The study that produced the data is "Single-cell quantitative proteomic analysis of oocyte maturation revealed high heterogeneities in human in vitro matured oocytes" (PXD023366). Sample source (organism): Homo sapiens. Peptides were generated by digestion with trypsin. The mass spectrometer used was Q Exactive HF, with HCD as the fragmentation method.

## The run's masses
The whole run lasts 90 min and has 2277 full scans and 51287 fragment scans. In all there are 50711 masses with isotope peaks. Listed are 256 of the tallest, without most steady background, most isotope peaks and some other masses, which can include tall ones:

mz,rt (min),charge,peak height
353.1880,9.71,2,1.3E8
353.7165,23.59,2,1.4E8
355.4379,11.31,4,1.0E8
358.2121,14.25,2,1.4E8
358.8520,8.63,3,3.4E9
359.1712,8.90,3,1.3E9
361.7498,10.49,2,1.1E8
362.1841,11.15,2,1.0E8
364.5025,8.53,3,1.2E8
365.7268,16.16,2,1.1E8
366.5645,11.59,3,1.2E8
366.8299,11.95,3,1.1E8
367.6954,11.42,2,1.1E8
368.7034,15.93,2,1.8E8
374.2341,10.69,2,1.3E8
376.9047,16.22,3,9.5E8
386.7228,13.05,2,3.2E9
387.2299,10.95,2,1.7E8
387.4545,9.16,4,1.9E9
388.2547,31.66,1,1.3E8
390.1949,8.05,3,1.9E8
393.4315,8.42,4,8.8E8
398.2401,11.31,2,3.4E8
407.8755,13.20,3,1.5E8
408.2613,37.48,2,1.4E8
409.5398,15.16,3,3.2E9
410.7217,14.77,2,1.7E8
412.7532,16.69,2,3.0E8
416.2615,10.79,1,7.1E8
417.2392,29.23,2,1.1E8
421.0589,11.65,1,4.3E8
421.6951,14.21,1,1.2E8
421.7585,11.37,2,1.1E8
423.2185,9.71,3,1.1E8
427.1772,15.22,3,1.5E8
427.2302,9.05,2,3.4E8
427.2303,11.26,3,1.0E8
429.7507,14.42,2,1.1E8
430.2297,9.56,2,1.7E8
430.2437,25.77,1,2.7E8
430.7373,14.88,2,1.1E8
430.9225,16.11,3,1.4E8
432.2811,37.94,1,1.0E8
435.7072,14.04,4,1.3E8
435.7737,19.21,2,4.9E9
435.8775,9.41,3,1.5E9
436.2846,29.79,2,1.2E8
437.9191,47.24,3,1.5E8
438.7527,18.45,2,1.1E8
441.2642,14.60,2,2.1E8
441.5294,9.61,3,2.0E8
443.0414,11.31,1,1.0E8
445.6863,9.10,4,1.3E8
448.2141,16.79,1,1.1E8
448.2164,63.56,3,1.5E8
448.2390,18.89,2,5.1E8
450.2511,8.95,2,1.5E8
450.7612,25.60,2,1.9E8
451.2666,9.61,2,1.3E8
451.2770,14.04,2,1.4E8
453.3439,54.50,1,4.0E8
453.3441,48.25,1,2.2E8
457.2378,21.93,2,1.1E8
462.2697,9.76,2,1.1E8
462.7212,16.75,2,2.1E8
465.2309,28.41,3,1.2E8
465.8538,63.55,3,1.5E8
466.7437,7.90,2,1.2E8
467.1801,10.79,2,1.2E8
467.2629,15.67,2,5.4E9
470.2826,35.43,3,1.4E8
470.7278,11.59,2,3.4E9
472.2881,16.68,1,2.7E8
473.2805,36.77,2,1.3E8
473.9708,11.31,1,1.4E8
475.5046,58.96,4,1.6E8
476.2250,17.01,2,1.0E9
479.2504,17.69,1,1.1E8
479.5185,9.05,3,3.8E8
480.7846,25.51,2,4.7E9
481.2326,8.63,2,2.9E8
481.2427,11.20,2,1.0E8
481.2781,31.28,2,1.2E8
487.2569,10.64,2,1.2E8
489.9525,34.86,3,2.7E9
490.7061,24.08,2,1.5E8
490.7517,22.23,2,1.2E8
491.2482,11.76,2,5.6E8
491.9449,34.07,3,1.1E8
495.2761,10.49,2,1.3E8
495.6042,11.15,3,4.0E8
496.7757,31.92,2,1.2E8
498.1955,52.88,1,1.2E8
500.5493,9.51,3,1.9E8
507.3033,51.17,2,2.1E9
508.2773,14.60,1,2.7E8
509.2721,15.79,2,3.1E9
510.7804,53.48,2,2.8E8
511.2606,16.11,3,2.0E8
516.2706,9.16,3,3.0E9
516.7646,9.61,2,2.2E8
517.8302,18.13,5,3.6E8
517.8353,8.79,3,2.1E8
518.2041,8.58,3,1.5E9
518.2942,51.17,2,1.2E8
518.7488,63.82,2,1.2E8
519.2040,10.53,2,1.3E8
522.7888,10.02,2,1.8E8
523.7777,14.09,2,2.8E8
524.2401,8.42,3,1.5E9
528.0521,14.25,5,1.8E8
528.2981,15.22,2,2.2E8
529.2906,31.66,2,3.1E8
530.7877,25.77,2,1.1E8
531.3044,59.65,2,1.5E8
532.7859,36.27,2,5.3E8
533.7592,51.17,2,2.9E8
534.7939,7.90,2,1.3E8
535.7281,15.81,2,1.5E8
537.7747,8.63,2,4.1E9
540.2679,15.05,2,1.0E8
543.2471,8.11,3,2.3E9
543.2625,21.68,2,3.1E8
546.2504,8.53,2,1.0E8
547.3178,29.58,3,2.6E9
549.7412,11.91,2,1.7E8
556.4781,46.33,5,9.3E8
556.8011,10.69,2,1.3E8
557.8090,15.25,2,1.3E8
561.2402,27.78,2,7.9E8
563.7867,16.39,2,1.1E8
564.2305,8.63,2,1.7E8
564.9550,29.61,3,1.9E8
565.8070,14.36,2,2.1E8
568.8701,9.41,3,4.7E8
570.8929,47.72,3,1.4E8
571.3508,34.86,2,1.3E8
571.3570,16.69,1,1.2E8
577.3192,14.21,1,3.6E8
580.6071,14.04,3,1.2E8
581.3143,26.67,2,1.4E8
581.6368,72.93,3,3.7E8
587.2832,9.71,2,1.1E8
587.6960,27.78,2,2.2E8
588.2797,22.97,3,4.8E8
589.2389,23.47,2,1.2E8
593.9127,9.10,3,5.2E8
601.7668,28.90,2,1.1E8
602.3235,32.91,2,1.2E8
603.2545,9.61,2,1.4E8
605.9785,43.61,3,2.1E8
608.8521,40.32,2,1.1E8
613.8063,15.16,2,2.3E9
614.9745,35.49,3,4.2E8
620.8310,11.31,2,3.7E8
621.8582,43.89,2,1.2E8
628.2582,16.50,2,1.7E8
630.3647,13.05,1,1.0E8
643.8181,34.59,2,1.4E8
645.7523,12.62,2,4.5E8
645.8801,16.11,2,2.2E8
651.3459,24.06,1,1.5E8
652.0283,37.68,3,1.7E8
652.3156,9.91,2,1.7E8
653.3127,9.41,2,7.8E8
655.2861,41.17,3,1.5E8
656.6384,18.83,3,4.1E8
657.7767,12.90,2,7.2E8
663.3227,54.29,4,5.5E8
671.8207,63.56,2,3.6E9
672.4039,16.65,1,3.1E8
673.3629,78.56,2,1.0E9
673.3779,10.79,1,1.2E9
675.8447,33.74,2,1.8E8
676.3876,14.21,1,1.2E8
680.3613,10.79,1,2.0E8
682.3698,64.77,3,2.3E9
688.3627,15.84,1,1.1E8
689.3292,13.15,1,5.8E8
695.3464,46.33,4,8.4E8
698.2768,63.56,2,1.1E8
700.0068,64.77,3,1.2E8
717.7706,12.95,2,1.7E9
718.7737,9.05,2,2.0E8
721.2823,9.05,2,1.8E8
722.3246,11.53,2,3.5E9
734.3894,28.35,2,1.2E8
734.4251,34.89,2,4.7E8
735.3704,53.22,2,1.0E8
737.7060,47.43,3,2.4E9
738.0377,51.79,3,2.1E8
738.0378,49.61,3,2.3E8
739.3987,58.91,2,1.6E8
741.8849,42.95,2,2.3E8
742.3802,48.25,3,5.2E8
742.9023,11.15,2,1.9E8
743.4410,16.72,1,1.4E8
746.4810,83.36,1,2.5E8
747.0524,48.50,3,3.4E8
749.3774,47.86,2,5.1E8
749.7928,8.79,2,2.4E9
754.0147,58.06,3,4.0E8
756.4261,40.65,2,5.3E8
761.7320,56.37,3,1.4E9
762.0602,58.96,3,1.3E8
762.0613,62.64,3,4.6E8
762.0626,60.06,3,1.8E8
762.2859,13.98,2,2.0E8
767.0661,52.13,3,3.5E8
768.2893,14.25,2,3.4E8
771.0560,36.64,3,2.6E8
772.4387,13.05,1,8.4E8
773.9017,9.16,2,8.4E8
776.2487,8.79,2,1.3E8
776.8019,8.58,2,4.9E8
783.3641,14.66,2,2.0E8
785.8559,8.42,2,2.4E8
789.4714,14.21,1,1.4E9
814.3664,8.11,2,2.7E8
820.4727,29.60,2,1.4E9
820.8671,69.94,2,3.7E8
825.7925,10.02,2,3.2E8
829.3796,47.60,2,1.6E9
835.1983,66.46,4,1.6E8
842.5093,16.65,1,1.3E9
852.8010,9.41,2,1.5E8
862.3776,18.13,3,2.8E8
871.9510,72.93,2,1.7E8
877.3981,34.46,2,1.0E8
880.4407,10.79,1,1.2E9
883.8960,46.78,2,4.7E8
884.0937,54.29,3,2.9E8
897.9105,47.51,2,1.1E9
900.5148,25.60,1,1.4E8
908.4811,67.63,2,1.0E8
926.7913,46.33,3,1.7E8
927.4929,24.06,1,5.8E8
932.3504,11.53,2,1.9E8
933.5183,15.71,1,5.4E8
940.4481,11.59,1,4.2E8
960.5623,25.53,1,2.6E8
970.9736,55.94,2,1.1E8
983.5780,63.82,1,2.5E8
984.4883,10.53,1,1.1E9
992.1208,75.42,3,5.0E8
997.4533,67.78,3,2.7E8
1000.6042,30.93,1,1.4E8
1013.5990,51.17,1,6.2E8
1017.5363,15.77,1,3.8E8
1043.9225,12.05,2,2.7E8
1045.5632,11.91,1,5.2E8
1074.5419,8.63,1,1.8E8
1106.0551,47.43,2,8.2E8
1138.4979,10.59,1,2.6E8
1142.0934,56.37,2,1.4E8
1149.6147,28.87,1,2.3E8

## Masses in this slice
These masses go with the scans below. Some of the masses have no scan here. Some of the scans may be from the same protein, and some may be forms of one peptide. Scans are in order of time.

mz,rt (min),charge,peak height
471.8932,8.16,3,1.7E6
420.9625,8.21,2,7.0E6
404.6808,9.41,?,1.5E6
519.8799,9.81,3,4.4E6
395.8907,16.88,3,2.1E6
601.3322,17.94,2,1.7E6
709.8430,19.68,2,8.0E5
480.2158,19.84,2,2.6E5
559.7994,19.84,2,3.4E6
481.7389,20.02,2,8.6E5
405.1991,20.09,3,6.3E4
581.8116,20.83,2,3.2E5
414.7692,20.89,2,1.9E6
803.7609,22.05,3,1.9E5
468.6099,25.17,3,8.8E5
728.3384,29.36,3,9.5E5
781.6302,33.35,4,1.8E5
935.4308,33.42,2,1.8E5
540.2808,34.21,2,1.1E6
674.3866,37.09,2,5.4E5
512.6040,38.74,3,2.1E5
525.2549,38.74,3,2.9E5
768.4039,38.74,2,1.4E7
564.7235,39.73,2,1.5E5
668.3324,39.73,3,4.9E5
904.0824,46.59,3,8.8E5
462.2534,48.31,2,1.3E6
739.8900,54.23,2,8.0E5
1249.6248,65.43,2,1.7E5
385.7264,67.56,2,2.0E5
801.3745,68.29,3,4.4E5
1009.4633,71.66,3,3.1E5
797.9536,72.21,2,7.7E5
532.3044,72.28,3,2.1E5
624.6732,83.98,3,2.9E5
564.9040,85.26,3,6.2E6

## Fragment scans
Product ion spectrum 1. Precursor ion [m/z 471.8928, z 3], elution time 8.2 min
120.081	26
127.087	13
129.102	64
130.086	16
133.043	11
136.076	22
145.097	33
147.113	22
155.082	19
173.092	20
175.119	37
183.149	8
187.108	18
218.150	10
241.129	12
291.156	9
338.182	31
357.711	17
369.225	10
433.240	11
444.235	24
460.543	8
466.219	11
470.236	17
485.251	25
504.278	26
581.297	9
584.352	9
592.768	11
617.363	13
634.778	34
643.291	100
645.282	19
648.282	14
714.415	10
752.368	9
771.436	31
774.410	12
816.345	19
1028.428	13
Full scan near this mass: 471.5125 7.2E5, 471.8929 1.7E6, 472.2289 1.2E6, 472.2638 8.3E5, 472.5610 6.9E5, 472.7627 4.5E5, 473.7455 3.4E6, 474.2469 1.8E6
Fragment assignments: [(643.29, "y10^2+"), (175.12, "y1"), (634.78, "y10-NH3^2+"), (338.18, "y2"), (120.08, "imm(F)"), (485.25, "y3"), (136.08, "imm(Y)"), (816.35, "y6"), (645.28, "y4"), (470.24, "int(TRPD)"), (1028.43, "y8"), (466.22, "precursor-NH3^3+"), (133.04, "imm(C(cam))"), (592.77, "y9^2+"), (369.23, "b3-NH3"), (291.16, "b5-NH3^2+"), (752.37, "b7-NH3")]
Top candidate: KTRPDGNC(+57.02)FYR (0.90)

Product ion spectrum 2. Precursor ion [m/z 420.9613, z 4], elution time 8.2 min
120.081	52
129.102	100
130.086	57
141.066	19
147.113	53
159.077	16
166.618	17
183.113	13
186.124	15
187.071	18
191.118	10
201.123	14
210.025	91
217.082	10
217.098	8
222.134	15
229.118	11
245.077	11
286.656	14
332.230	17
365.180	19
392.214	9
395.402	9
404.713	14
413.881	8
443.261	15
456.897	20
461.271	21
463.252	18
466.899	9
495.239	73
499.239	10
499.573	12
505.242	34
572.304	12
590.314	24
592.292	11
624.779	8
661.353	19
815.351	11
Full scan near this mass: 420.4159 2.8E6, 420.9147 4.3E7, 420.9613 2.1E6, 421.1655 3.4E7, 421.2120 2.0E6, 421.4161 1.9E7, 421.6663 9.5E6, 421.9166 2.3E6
Fragment assignments: nothing assigned
Top candidate: unidentified

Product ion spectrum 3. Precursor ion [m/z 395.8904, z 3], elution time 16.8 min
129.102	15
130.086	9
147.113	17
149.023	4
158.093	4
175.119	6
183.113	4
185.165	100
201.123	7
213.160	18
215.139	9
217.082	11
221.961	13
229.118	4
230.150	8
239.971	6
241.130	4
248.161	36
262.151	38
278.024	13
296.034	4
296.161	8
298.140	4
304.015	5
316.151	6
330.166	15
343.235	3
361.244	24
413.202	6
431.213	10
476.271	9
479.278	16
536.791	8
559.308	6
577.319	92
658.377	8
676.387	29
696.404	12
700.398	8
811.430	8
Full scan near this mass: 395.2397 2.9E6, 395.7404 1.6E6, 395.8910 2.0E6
Fragment assignments: [(262.15, "y2"), (479.28, "y8^2+"), (330.17, "b3"), (696.40, "b6"), (700.40, "y6"), (536.79, "y9^2+"), (201.12, "a2"), (175.12, "y1"), (158.09, "y1-NH3"), (229.12, "b2")]
Top candidate: LDTRPILDSR (0.99)

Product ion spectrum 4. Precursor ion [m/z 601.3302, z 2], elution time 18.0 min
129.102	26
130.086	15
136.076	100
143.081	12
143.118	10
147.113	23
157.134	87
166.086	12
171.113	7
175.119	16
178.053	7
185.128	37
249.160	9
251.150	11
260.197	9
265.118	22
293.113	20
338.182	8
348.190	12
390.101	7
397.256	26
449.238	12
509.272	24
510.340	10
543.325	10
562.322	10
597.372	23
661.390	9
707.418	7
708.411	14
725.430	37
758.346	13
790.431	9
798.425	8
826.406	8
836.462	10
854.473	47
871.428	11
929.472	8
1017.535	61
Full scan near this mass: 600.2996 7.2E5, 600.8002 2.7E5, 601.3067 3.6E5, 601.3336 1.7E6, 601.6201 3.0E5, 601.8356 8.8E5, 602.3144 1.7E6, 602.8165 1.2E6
Fragment assignments: [(136.08, "imm(Y)"), (157.13, "a2"), (1017.54, "y8"), (854.47, "y7"), (185.13, "b2"), (725.43, "y6"), (397.26, "y3"), (129.10, "y1-H2O"), (509.27, "y8^2+"), (147.11, "y1"), (597.37, "y5"), (265.12, "int(YE-CO)"), (293.11, "int(YE)"), (130.09, "y1-NH3"), (348.19, "b3"), (251.15, "int(LH)"), (836.46, "y7-H2O"), (510.34, "y4"), (260.20, "y2"), (338.18, "int(SLH)"), (707.42, "y6-H2O")]
Top candidate: ALYEQSLHIK (0.90)
Another precursor seems to contribute: GLNEEVITGSGK/2 at m/z 602.31, with b2 171.11, y5 449.24, y6 562.32, y7 661.39, y8 790.43

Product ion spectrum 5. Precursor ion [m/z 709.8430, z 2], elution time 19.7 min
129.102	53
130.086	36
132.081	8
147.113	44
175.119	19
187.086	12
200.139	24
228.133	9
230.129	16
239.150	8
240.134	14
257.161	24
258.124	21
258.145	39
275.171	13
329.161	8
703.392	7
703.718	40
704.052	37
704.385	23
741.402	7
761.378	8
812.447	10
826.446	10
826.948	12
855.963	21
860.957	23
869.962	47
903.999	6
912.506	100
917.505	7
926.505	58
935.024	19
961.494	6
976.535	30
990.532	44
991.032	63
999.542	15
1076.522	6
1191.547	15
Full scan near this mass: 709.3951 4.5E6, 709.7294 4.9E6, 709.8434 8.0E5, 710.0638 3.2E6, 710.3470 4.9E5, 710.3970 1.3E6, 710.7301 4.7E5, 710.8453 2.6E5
Fragment assignments: [(200.14, "a2"), (175.12, "y1"), (1191.55, "y10"), (228.13, "b2"), (761.38, "y6"), (1076.52, "y9"), (961.49, "y8")]
Top candidate: NLDDSIDDDKLR (0.90)

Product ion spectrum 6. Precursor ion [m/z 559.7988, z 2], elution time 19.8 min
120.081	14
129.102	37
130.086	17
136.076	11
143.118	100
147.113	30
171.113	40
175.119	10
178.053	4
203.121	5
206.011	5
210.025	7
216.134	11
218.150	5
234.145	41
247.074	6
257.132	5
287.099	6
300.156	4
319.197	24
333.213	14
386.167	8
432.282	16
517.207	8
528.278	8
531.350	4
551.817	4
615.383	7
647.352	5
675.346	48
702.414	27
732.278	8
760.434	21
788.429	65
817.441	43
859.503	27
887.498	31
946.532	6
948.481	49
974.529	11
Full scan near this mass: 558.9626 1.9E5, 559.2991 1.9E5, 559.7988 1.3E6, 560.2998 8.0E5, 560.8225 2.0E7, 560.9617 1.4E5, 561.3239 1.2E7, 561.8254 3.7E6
Fragment assignments: [(143.12, "a2"), (948.48, "y9"), (817.44, "y8"), (171.11, "b2"), (129.10, "y1-H2O"), (147.11, "y1"), (702.41, "y7"), (319.20, "y3"), (130.09, "y1-NH3"), (432.28, "y4"), (386.17, "int(DGNV)"), (287.10, "int(DGN)"), (247.07, "int(MD)"), (218.15, "y2"), (531.35, "y5")]
Top candidate: AVMDGNVITAK (0.99)

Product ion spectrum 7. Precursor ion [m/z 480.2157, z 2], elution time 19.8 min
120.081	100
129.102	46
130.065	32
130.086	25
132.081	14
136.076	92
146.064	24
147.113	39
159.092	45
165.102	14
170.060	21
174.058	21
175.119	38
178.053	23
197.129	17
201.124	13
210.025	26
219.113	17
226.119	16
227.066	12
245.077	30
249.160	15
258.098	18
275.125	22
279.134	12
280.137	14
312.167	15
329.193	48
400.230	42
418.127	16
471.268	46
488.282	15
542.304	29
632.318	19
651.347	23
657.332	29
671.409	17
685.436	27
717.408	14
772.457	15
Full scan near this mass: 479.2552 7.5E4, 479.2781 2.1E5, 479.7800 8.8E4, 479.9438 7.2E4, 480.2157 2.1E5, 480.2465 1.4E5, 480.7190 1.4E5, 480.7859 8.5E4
Fragment assignments: [(329.19, "y3"), (471.27, "y5"), (400.23, "y4"), (175.12, "y1"), (657.33, "y7"), (542.30, "y6"), (146.06, "a1"), (174.06, "b1"), (226.12, "int(APG)"), (418.13, "b3"), (312.17, "y3-NH3")]
Top candidate: (+42.01)-MEDAAAPGR (0.99)

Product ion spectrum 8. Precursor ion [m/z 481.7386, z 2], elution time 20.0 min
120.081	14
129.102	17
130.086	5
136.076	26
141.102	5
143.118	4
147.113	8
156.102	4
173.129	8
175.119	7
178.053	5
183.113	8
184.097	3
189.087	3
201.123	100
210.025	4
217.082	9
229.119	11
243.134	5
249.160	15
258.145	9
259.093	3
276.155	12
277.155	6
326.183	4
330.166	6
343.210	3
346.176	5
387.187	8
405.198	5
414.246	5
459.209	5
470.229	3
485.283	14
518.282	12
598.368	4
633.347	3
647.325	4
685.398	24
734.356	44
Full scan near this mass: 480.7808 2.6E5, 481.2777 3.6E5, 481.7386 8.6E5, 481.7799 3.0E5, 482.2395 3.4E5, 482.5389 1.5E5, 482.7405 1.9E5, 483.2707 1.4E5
Fragment assignments: [(201.12, "a2"), (734.36, "y6"), (129.10, "y1-H2O"), (276.16, "y2"), (518.28, "y4"), (229.12, "b2"), (217.08, "int(SE)"), (258.15, "y2-H2O"), (387.19, "y3-H2O"), (147.11, "y1"), (330.17, "int(LSE)"), (405.20, "y3"), (130.09, "y1-NH3"), (243.13, "int(EL)"), (459.21, "int(SELE)"), (647.33, "y5"), (189.09, "int(SE-CO)"), (259.09, "int(EE)")]
Top candidate: DLSELEEK (0.99)

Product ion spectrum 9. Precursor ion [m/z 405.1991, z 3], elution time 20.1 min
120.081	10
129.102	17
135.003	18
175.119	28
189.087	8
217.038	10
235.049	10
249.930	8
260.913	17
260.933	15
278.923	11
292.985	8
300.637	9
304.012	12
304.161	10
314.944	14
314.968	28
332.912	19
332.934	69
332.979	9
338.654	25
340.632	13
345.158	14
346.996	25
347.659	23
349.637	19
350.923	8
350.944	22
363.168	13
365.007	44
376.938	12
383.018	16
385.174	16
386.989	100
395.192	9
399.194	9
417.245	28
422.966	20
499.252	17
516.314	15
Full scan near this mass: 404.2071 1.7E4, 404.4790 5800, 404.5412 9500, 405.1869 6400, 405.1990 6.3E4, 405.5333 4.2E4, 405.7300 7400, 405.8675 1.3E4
Fragment assignments: [(175.12, "y1"), (417.25, "y3"), (349.64, "b6^2+"), (499.25, "y8^2+"), (516.31, "y4"), (340.63, "b6-H2O^2+"), (304.16, "y2"), (399.19, "y6^2+"), (189.09, "a2")]
Top candidate: SESLKDVLER and a potassium ion in place of a proton (+37.956 Da), position not fixed by the fragments (0.90)

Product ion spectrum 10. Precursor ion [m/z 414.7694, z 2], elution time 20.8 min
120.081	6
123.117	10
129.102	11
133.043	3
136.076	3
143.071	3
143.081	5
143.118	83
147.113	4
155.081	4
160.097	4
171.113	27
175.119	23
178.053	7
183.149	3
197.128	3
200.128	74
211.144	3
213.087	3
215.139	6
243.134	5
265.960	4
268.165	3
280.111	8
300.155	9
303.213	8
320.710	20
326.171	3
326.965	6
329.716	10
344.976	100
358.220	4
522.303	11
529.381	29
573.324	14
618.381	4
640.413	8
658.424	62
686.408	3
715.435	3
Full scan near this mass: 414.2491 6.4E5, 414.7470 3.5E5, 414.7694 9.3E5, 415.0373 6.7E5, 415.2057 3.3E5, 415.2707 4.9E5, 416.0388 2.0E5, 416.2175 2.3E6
Fragment assignments: [(143.12, "a2"), (658.42, "y5"), (529.38, "y4"), (171.11, "b2"), (320.71, "y5-H2O^2+"), (129.10, "y1-H2O"), (329.72, "y5^2+"), (300.16, "b3"), (640.41, "y5-H2O"), (303.21, "y2"), (215.14, "int(EL-CO)"), (243.13, "int(EL)"), (147.11, "y1")]
Top candidate: AVELLRK (0.60) / anything else (0.40)

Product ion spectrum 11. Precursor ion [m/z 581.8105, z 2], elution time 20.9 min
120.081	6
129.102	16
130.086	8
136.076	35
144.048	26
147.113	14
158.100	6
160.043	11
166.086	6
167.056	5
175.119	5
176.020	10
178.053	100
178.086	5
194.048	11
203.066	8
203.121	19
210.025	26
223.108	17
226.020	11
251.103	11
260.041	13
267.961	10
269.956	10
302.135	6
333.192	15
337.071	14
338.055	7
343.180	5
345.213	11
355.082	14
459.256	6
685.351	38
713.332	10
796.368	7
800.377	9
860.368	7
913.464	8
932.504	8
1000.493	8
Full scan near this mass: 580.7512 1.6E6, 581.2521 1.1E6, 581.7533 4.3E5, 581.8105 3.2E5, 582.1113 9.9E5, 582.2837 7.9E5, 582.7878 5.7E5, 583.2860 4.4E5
Fragment assignments: [(203.12, "a2"), (129.10, "y1-H2O"), (147.11, "y1"), (130.09, "y1-NH3"), (932.50, "y9")]
Top candidate: MVTNDGATILK (0.60) / anything else (0.40)

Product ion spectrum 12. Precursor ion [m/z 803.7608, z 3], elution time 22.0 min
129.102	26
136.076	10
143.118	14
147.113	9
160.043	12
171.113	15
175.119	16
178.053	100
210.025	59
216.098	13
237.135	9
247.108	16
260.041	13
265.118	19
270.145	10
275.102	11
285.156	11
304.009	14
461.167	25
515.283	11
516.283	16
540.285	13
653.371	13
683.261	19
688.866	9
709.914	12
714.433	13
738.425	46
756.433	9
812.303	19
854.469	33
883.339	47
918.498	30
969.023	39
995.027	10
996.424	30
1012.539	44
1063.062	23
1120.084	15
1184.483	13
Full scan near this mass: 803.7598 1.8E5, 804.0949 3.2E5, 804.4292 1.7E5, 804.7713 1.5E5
Fragment assignments: nothing assigned
Top candidate: unidentified

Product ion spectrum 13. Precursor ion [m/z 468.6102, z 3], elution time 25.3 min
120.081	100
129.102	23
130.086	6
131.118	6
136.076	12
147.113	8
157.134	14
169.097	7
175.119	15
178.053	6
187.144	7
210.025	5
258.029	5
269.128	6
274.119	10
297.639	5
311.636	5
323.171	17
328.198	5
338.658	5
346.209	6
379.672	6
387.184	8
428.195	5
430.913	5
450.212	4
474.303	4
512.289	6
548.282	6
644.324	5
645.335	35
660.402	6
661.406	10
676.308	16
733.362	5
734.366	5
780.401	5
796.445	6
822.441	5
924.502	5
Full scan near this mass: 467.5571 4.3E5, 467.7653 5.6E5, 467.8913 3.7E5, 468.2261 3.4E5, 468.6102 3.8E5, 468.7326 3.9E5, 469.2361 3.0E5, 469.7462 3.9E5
Fragment assignments: [(175.12, "y1"), (512.29, "y9^2+"), (796.45, "y7"), (924.50, "y8"), (430.91, "y12^3+"), (474.30, "y4")]
Top candidate: LPAVVQNAHSLVR (0.90)

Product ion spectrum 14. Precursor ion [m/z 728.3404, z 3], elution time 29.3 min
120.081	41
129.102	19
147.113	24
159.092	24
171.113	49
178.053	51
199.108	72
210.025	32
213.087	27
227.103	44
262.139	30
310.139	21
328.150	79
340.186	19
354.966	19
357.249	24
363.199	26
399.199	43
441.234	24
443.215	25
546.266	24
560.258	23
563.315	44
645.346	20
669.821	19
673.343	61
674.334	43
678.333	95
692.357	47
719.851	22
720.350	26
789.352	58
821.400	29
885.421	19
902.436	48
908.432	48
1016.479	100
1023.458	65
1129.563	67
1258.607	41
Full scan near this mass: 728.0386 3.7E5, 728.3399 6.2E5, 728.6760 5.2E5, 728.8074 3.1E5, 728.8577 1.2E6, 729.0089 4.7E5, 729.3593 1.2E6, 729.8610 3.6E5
Fragment assignments: [(1023.46, "y9"), (673.34, "b6"), (171.11, "b2"), (908.43, "y8"), (692.36, "y6"), (563.32, "y5"), (120.08, "imm(F)"), (821.40, "y7"), (363.20, "y3"), (443.22, "b8^2+"), (560.26, "b5"), (645.35, "a6"), (885.42, "b8")]
Top candidate: GIHDHLPDFQDSEETVTSR (0.99)

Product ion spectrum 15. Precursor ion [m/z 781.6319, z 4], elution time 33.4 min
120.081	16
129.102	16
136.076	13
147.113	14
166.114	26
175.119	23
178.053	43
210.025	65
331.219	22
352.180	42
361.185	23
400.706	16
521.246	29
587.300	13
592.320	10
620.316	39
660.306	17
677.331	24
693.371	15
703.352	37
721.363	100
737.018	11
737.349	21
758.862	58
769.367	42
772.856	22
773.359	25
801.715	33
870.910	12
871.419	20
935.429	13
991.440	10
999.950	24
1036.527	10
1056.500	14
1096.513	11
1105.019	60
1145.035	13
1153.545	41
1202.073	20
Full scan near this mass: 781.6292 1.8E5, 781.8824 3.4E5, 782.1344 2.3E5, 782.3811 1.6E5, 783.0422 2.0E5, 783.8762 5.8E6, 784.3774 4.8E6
Fragment assignments: [(721.36, "b6"), (1105.02, "y17^2+"), (758.86, "y11^2+"), (352.18, "b6-H2O^2+"), (769.37, "y18^3+"), (1153.55, "y18^2+"), (620.32, "b5"), (703.35, "b6-H2O"), (801.72, "y19^3+"), (521.25, "b4"), (166.11, "y2^2+"), (999.95, "y15^2+"), (361.19, "b6^2+"), (175.12, "y1"), (331.22, "y2"), (737.35, "y17^3+ isotope"), (871.42, "y13^2+ isotope"), (1202.07, "y19^2+"), (400.71, "b7-H2O^2+"), (693.37, "a6"), (1056.50, "y16^2+"), (136.08, "imm(Y)"), (1145.04, "y18-NH3^2+"), (935.43, "y14^2+"), (870.91, "y13^2+"), (737.02, "y17^3+"), (1096.51, "y17-NH3^2+"), (991.44, "y15-NH3^2+"), (592.32, "a5")]
Top candidate: RSYNVTPPPIEESHPYYQEIYNDRR (0.99)

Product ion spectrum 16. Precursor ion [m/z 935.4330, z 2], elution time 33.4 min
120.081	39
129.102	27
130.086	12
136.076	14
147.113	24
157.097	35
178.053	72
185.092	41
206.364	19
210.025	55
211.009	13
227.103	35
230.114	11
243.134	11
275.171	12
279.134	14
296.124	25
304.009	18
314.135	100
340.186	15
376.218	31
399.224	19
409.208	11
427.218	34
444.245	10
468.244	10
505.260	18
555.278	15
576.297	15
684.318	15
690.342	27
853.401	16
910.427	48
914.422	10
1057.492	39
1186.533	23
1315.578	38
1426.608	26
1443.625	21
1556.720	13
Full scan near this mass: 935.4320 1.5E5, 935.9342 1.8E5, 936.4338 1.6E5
Fragment assignments: [(314.14, "b3"), (910.43, "y8"), (185.09, "b2"), (120.08, "imm(F)"), (1057.49, "y9"), (1315.58, "y11"), (227.10, "int(PE)"), (157.10, "a2"), (427.22, "b4"), (376.22, "y3"), (129.10, "y1-H2O"), (690.34, "y6"), (1426.61, "y12-NH3"), (296.12, "b3-H2O"), (147.11, "y1"), (1186.53, "y10"), (1443.63, "y12"), (399.22, "a4"), (505.26, "y4"), (853.40, "y7"), (576.30, "y5"), (555.28, "b5"), (684.32, "b6"), (340.19, "int(PEL)"), (136.08, "imm(Y)"), (1556.72, "y13"), (130.09, "y1-NH3"), (275.17, "y2"), (243.13, "int(EL)"), (409.21, "b4-H2O"), (230.11, "int(TQ)"), (468.24, "int(PELQ)")]
Top candidate: SPELQEEFGYNAETQK (0.99)

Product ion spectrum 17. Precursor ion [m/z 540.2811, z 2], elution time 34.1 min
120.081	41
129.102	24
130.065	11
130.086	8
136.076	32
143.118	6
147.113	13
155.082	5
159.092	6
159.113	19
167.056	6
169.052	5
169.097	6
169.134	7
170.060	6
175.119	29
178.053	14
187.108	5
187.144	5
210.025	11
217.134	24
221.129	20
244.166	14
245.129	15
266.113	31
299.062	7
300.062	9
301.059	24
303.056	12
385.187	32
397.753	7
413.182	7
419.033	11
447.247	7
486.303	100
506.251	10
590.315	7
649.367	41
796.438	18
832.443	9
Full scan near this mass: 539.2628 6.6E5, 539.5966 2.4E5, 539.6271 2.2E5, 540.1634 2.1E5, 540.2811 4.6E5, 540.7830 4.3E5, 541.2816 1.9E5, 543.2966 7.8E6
Fragment assignments: [(486.30, "y4"), (649.37, "y5"), (120.08, "imm(F)"), (136.08, "imm(Y)"), (266.11, "b3-H2O"), (175.12, "y1"), (217.13, "int(PF-CO)"), (796.44, "y6"), (245.13, "int(PF)"), (447.25, "y7^2+"), (413.18, "b4-H2O"), (155.08, "int(GP)")]
Top candidate: EGPFYPTLR (0.99)

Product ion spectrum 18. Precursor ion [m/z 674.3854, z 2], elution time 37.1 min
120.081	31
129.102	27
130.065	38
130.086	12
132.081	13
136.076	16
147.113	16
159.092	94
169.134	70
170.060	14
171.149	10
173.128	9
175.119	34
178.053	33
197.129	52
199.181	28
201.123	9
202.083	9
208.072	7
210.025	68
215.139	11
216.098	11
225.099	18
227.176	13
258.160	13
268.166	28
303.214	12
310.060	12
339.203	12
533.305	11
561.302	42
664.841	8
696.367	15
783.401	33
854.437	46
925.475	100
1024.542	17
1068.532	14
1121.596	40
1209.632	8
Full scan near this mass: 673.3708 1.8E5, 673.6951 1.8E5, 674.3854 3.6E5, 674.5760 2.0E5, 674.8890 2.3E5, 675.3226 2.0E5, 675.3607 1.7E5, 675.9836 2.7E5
Fragment assignments: [(925.48, "y9"), (854.44, "y8"), (561.30, "y11^2+"), (1121.60, "y11"), (175.12, "y1"), (783.40, "y7"), (268.17, "int(PVA)"), (199.18, "a2"), (1024.54, "y10"), (136.08, "imm(Y)"), (696.37, "y6"), (227.18, "b2"), (339.20, "int(PVAA)"), (533.31, "y5")]
Top candidate: ILPVAASYSAVTR (0.99)

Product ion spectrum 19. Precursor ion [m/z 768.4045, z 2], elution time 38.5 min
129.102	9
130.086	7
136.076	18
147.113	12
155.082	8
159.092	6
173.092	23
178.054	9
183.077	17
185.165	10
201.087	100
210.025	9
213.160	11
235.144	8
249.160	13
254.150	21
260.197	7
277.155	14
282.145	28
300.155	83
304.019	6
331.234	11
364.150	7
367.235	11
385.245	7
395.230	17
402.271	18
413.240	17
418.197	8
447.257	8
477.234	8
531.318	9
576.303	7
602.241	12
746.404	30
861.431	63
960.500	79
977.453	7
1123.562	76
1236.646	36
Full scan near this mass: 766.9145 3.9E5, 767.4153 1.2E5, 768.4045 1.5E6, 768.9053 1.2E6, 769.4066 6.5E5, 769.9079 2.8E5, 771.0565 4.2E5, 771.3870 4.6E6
Fragment assignments: [(201.09, "b2"), (300.16, "b3"), (960.50, "y9"), (1123.56, "y10"), (861.43, "y8"), (1236.65, "y11"), (746.40, "y7"), (282.15, "b3-H2O"), (173.09, "a2"), (136.08, "imm(Y)"), (402.27, "y4"), (395.23, "b4-H2O"), (183.08, "b2-H2O"), (413.24, "b4"), (277.16, "int(LY)"), (249.16, "int(LY-CO)"), (147.11, "y1"), (213.16, "int(VL)"), (331.23, "y3"), (185.17, "int(VL-CO)"), (129.10, "y1-H2O"), (531.32, "y5"), (447.26, "int(AVLY)"), (385.25, "y4-NH3"), (576.30, "b5"), (260.20, "y2"), (130.09, "y1-NH3")]
Top candidate: EAVLYVDSQEAALK (0.99)

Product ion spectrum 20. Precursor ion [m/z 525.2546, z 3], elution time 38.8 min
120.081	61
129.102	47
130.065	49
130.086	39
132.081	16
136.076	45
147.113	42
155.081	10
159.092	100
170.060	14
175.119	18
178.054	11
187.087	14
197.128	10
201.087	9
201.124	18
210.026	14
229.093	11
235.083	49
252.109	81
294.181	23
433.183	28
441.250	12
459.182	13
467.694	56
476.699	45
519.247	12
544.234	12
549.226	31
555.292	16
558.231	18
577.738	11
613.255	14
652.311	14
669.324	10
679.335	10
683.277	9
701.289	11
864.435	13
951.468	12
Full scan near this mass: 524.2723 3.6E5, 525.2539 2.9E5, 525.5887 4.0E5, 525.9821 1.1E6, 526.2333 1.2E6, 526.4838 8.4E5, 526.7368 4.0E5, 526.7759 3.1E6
Fragment assignments: nothing assigned
Top candidate: unidentified

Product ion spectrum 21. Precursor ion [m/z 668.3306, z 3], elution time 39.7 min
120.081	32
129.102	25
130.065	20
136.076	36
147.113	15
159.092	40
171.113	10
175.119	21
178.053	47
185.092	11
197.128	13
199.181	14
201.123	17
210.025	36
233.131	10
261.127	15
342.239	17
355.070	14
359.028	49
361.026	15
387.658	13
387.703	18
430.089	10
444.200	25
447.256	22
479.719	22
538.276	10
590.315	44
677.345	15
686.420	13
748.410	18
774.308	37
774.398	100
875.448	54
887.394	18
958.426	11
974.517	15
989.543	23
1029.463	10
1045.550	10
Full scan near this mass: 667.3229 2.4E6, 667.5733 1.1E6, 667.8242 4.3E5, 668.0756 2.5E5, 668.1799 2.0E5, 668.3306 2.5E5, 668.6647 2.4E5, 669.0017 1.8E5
Fragment assignments: [(774.40, "y8"), (875.45, "y9"), (590.32, "y6"), (774.31, "b7"), (129.10, "y1-H2O"), (887.39, "b8"), (387.70, "y8^2+"), (974.52, "y10"), (677.35, "y7"), (147.11, "y1"), (958.43, "b9"), (1045.55, "y11"), (1029.46, "b10")]
Top candidate: MDQEQAALAAVTPSPTSASK (0.90)

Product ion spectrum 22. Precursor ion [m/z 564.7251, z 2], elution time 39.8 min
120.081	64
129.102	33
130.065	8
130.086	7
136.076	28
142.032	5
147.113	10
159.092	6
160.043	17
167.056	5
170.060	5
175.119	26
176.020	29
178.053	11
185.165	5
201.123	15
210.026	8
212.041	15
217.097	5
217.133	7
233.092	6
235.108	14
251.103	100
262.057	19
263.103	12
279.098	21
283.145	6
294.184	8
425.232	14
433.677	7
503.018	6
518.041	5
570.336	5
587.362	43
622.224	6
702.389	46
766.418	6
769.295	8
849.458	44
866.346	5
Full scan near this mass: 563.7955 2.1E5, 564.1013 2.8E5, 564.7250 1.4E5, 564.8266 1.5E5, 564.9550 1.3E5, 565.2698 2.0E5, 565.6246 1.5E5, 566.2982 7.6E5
Fragment assignments: [(120.08, "imm(F)"), (175.12, "y1"), (235.11, "a2"), (263.10, "b2"), (769.30, "y6"), (433.68, "y7^2+"), (622.22, "y5"), (866.35, "y7")]
Top candidate: DFPFDDC(+57.02)GR (0.98)

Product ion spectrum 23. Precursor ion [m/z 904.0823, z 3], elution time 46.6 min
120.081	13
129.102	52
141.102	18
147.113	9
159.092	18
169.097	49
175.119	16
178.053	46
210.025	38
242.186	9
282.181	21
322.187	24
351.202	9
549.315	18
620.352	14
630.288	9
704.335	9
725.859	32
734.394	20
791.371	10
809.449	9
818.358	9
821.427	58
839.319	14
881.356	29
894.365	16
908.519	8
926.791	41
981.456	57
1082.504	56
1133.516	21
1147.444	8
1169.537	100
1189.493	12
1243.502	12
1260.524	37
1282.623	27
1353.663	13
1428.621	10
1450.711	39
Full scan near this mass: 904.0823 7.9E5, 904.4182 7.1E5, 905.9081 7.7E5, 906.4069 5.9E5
Fragment assignments: [(1169.54, "y10"), (821.43, "y7"), (981.46, "y8"), (1082.50, "y9"), (169.10, "int(AP)"), (1450.71, "y13"), (1260.52, "b10"), (725.86, "y13^2+"), (1282.62, "y11"), (322.19, "y2"), (282.18, "int(PAL)"), (734.39, "y6"), (159.09, "imm(W)"), (141.10, "int(AP-CO)"), (549.32, "y4"), (175.12, "y1"), (620.35, "y5"), (1353.66, "y12"), (120.08, "imm(F)"), (1243.50, "b10-NH3"), (1189.49, "b9"), (1428.62, "b12"), (242.19, "b2"), (630.29, "int(PALSTC(+57.02))")]
Top candidate: IKDC(+57.02)WDNQEAPALSTC(+57.02)SNANIFR (0.99)

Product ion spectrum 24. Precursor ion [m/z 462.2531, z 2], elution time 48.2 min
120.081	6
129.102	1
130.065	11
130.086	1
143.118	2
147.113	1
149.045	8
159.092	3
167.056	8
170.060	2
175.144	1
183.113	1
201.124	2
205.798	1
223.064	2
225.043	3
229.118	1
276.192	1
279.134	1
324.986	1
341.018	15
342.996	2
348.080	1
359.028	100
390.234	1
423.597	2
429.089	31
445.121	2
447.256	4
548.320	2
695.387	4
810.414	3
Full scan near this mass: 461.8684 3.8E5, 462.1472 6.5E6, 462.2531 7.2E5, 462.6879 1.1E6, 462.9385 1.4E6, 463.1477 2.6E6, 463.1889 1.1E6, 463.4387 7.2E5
Fragment assignments: [(120.08, "imm(F)"), (695.39, "y5"), (810.41, "y6"), (201.12, "a2"), (548.32, "y4"), (229.12, "b2"), (279.13, "y2")]
Top candidate: LDFLRPY (0.80) / anything else (0.20)

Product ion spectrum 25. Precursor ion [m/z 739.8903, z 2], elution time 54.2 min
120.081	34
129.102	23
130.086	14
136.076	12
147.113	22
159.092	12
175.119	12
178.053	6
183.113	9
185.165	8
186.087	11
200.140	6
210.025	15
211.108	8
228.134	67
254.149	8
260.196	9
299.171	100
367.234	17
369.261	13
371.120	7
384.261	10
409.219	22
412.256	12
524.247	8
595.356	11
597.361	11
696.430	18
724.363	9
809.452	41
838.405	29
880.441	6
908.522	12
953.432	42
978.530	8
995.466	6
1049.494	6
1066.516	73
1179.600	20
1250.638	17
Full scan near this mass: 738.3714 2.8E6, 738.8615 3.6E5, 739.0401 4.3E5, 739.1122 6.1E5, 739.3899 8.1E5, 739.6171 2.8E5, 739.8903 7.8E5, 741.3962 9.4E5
Fragment assignments: [(299.17, "b3"), (1066.52, "y9"), (228.13, "b2"), (953.43, "y8"), (120.08, "imm(F)"), (838.41, "y7"), (409.22, "y3"), (1179.60, "y10"), (1250.64, "y11"), (412.26, "b4"), (175.12, "y1"), (186.09, "int(NA)"), (384.26, "a4"), (724.36, "y6"), (211.11, "b2-NH3"), (524.25, "y4"), (200.14, "a2"), (1049.49, "y9-NH3")]
Top candidate: INAILDNSLDFSR with an M+1 precursor (0.99)

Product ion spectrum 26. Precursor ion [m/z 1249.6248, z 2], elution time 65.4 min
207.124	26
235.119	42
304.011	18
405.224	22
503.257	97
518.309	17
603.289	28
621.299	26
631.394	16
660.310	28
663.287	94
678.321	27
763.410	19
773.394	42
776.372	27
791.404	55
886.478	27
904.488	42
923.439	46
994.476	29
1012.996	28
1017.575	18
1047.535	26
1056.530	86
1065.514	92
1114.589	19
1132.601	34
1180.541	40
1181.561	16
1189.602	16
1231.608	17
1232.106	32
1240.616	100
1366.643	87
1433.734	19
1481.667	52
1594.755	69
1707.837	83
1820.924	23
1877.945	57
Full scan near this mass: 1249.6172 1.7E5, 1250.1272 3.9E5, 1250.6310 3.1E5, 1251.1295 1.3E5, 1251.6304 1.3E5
Fragment assignments: [(1240.62, "precursor-H2O^2+"), (503.26, "y5"), (663.29, "y6"), (1065.51, "y10"), (1366.64, "y13"), (1056.53, "y20^2+"), (1707.84, "y16"), (1594.76, "y15"), (1877.95, "y18"), (791.40, "b8"), (1481.67, "y14"), (923.44, "y8"), (773.39, "b8-H2O"), (235.12, "int(PH)"), (904.49, "b9"), (1180.54, "y11"), (1132.60, "b11"), (994.48, "y9"), (660.31, "b7-H2O"), (603.29, "b6-H2O"), (678.32, "b7"), (886.48, "b9-H2O"), (776.37, "y7"), (1047.54, "y20-H2O^2+"), (621.30, "b6"), (207.12, "int(PH-CO)"), (1820.92, "y17"), (405.22, "int(PHGI)"), (1433.73, "b14"), (763.41, "a8"), (1114.59, "b11-H2O"), (1017.58, "b10"), (518.31, "int(PHGII)"), (631.39, "int(PHGIIL)")]
Top candidate: EVGTPHGIILDSVDAAFIC(+57.02)PGSSR (0.99)

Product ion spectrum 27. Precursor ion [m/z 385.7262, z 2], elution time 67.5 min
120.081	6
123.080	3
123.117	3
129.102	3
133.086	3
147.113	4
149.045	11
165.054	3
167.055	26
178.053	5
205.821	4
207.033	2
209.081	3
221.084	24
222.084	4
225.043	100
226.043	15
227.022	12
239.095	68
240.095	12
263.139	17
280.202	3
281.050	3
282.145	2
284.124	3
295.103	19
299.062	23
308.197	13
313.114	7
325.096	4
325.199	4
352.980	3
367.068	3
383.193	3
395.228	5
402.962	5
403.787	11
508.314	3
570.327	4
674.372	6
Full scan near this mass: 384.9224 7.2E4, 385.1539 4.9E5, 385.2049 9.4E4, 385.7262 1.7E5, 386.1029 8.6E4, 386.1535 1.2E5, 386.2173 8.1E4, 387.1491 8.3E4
Fragment assignments: [(263.14, "y2"), (120.08, "imm(F)"), (395.23, "b4"), (570.33, "y5"), (508.31, "b5")]
Top candidate: ISPPLPF (0.45) / anything else (0.55)

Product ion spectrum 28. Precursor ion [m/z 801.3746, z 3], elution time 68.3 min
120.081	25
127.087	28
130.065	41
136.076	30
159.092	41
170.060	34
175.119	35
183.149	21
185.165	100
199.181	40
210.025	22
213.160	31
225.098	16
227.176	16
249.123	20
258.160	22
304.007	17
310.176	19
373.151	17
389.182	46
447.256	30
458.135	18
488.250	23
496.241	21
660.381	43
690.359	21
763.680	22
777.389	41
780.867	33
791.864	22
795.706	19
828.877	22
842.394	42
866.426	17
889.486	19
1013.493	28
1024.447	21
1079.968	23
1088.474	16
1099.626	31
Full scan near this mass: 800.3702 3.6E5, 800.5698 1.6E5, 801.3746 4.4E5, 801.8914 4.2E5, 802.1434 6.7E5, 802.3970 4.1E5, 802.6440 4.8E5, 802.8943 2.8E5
Fragment assignments: [(842.39, "y7"), (199.18, "a2"), (175.12, "y1"), (120.08, "imm(F)"), (1079.97, "y19-NH3^2+"), (828.88, "y15^2+"), (763.68, "y20^3+"), (1024.45, "y18^2+"), (795.71, "precursor-NH3^3+"), (227.18, "b2"), (1088.47, "y19^2+")]
Top candidate: LLQDEFPGIPSPLDAAVEC(+57.02)HR with a calcium ion in place of two protons (+37.947 Da); the site is not settled (0.40) / anything else (0.60)

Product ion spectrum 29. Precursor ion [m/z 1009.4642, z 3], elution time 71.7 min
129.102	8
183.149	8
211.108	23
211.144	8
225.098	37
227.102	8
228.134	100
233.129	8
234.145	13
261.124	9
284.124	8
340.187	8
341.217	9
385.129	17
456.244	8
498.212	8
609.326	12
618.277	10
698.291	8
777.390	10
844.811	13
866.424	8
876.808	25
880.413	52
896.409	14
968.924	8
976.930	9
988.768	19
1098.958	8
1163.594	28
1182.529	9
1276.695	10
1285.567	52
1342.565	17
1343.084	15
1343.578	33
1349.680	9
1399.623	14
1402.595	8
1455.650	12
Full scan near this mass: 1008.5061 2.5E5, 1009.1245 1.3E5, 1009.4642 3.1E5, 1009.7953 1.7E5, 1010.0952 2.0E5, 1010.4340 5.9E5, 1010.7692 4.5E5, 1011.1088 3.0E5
Fragment assignments: [(228.13, "b2"), (880.41, "y7"), (1285.57, "y21^2+"), (1343.58, "y22^2+ isotope"), (211.11, "b2-NH3"), (1342.57, "y11"), (1343.08, "y22^2+"), (1399.62, "y23^2+"), (1455.65, "y12"), (618.28, "int(PYLED)"), (341.22, "b3"), (261.12, "int(PY)"), (976.93, "y16^2+"), (1182.53, "y10"), (233.13, "int(PY-CO)"), (1098.96, "y18^2+"), (456.24, "b4"), (498.21, "int(SLC(+57.02)H)")]
Top candidate: VQIDPYLEDSLC(+57.02)HIC(+57.02)SSQPGPFFC(+57.02)R with an M+1 precursor (0.90)

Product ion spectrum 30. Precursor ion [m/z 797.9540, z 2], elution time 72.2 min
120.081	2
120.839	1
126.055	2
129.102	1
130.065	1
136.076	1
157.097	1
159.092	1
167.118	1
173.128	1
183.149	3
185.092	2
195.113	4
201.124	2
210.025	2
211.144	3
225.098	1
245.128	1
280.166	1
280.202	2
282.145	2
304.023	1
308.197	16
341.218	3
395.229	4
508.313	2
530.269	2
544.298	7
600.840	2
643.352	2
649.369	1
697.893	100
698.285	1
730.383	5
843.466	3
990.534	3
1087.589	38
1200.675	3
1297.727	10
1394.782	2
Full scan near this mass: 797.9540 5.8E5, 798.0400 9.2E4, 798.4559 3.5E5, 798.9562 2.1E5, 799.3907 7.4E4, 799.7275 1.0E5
Fragment assignments: [(697.89, "y14^2+"), (1087.59, "y11"), (308.20, "int(PPL)"), (1297.73, "y13"), (544.30, "y11^2+"), (730.38, "y8"), (195.11, "int(PP)"), (395.23, "b4"), (1200.68, "y12"), (183.15, "int(PL-CO)"), (843.47, "y9"), (211.14, "int(PL)"), (990.53, "y10"), (120.08, "imm(F)"), (282.15, "int(SPP)"), (1394.78, "y14"), (600.84, "y12^2+"), (530.27, "y6"), (508.31, "b5"), (201.12, "b2"), (643.35, "y7"), (185.09, "int(SP)"), (649.37, "y13^2+"), (173.13, "a2"), (157.10, "int(SP-CO)"), (167.12, "int(PP-CO)"), (280.17, "b3-H2O"), (245.13, "int(PF)")]
Top candidate: ISPPLPFLSLSGGGPR (0.99)

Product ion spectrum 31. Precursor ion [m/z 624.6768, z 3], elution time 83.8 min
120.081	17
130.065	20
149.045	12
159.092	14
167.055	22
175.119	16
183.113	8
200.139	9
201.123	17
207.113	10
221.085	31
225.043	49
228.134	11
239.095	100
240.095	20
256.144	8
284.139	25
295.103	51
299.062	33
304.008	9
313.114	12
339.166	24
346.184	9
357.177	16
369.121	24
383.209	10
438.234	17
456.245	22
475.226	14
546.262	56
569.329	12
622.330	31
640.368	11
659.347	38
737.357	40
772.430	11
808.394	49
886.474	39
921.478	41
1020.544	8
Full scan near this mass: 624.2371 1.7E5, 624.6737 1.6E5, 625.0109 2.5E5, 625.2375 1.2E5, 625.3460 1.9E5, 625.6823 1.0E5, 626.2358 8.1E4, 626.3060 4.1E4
Fragment assignments: [(808.39, "y7"), (921.48, "y8"), (737.36, "y6"), (622.33, "y5"), (339.17, "b3-H2O"), (456.25, "b4"), (201.12, "a2"), (120.08, "imm(F)"), (438.23, "b4-H2O"), (175.12, "y1"), (357.18, "b3"), (159.09, "imm(W)"), (569.33, "b5"), (383.21, "int(PWV)"), (1020.54, "y9")]
Top candidate: EVQVIPWVLADSNFVR (0.99)

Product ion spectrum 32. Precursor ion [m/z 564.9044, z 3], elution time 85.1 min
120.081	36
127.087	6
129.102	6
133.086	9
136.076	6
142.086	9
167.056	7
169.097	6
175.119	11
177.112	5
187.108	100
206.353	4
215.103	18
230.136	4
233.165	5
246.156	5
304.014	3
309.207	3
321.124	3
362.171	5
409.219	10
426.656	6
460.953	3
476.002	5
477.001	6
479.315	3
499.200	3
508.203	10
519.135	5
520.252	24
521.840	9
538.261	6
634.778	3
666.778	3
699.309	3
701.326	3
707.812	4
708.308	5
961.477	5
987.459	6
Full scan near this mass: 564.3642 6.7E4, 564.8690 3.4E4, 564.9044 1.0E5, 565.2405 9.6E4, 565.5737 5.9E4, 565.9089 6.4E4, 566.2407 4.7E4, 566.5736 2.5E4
Fragment assignments: nothing assigned
Top candidate: not identified

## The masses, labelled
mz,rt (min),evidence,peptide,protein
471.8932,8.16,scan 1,KTRPDGNC(+57.02)FYR,OTUB1
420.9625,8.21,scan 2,unassigned,-
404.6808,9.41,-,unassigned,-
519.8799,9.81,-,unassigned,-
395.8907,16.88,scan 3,LDTRPILDSR,CPEB1
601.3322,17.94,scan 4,ALYEQSLHIK,COPS2
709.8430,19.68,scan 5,NLDDSIDDDKLR,PABPC1L
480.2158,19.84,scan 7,(+42.01)-MEDAAAPGR,C1orf50
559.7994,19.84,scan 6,AVMDGNVITAK,CRYM
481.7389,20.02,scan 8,DLSELEEK,LCMT1
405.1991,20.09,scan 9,SESLKDVLER with a potassium ion in place of a proton (+37.956 Da) (unlocalised),BPGM
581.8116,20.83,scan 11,MVTNDGATILK (uncertain),"CCT2, if the peptide is right"
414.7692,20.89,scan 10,AVELLRK (uncertain),-
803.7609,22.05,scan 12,unassigned,-
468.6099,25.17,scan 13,LPAVVQNAHSLVR,FCSK
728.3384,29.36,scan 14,GIHDHLPDFQDSEETVTSR,CPEB1
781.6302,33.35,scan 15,RSYNVTPPPIEESHPYYQEIYNDRR,BPGM
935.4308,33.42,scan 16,SPELQEEFGYNAETQK,ARFIP2
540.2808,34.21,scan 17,EGPFYPTLR,MCTS1
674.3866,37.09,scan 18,ILPVAASYSAVTR,TUBGCP2
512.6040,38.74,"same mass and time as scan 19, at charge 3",EAVLYVDSQEAALK,CRYM
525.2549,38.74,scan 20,unassigned,-
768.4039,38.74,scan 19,EAVLYVDSQEAALK,CRYM
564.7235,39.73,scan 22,DFPFDDC(+57.02)GR,FCSK
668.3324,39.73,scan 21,MDQEQAALAAVTPSPTSASK,CPEB1
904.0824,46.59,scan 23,IKDC(+57.02)WDNQEAPALSTC(+57.02)SNANIFR,CPEB1
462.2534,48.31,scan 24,LDFLRPY (uncertain),"PSMB7, if the peptide is right"
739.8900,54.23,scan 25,INAILDNSLDFSR with an M+1 precursor,CPEB1
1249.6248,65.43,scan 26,EVGTPHGIILDSVDAAFIC(+57.02)PGSSR,HPX
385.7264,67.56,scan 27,ISPPLPF (only a guess),"CPEB1 (or a close relative), if the peptide is right"
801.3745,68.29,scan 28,LLQDEFPGIPSPLDAAVEC(+57.02)HR with a calcium ion in place of two protons (+37.947 Da); the site is not settled (only a guess),"HPX, if the peptide is right"
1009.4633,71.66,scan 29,VQIDPYLEDSLC(+57.02)HIC(+57.02)SSQPGPFFC(+57.02)R with an M+1 precursor,CPEB1
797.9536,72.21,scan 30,ISPPLPFLSLSGGGPR,CPEB1
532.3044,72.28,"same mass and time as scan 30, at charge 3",ISPPLPFLSLSGGGPR,CPEB1
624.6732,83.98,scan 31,EVQVIPWVLADSNFVR,CPEB1
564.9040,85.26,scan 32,unassigned,-

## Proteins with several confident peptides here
- Scans 3, 14, 21, 23, 25, 29, 30 and 31: 8 peptides of Cytoplasmic polyadenylation element-binding protein 1 (CPEB1, Q9BZB8). These scans cover residues 12-34, 36-48, 57-75, 170-179, 207-222, 233-252, 405-420 and 504-528 of its 566 residues. Scan 27 may belong here too.
- Scans 6 and 19: 2 peptides of Ketimine reductase mu-crystallin (CRYM, Q14894). These scans cover residues 108-118 and 243-256 of its 314 residues.
- Scans 9 and 15: 2 peptides of Bisphosphoglycerate mutase (BPGM, P07738). These scans cover residues 117-141 and 155-164 of its 259 residues.
- Scans 13 and 22: 2 peptides of L-fucose kinase (FCSK, Q8N0W3). These scans cover residues 98-106 and 953-965 of its 1084 residues.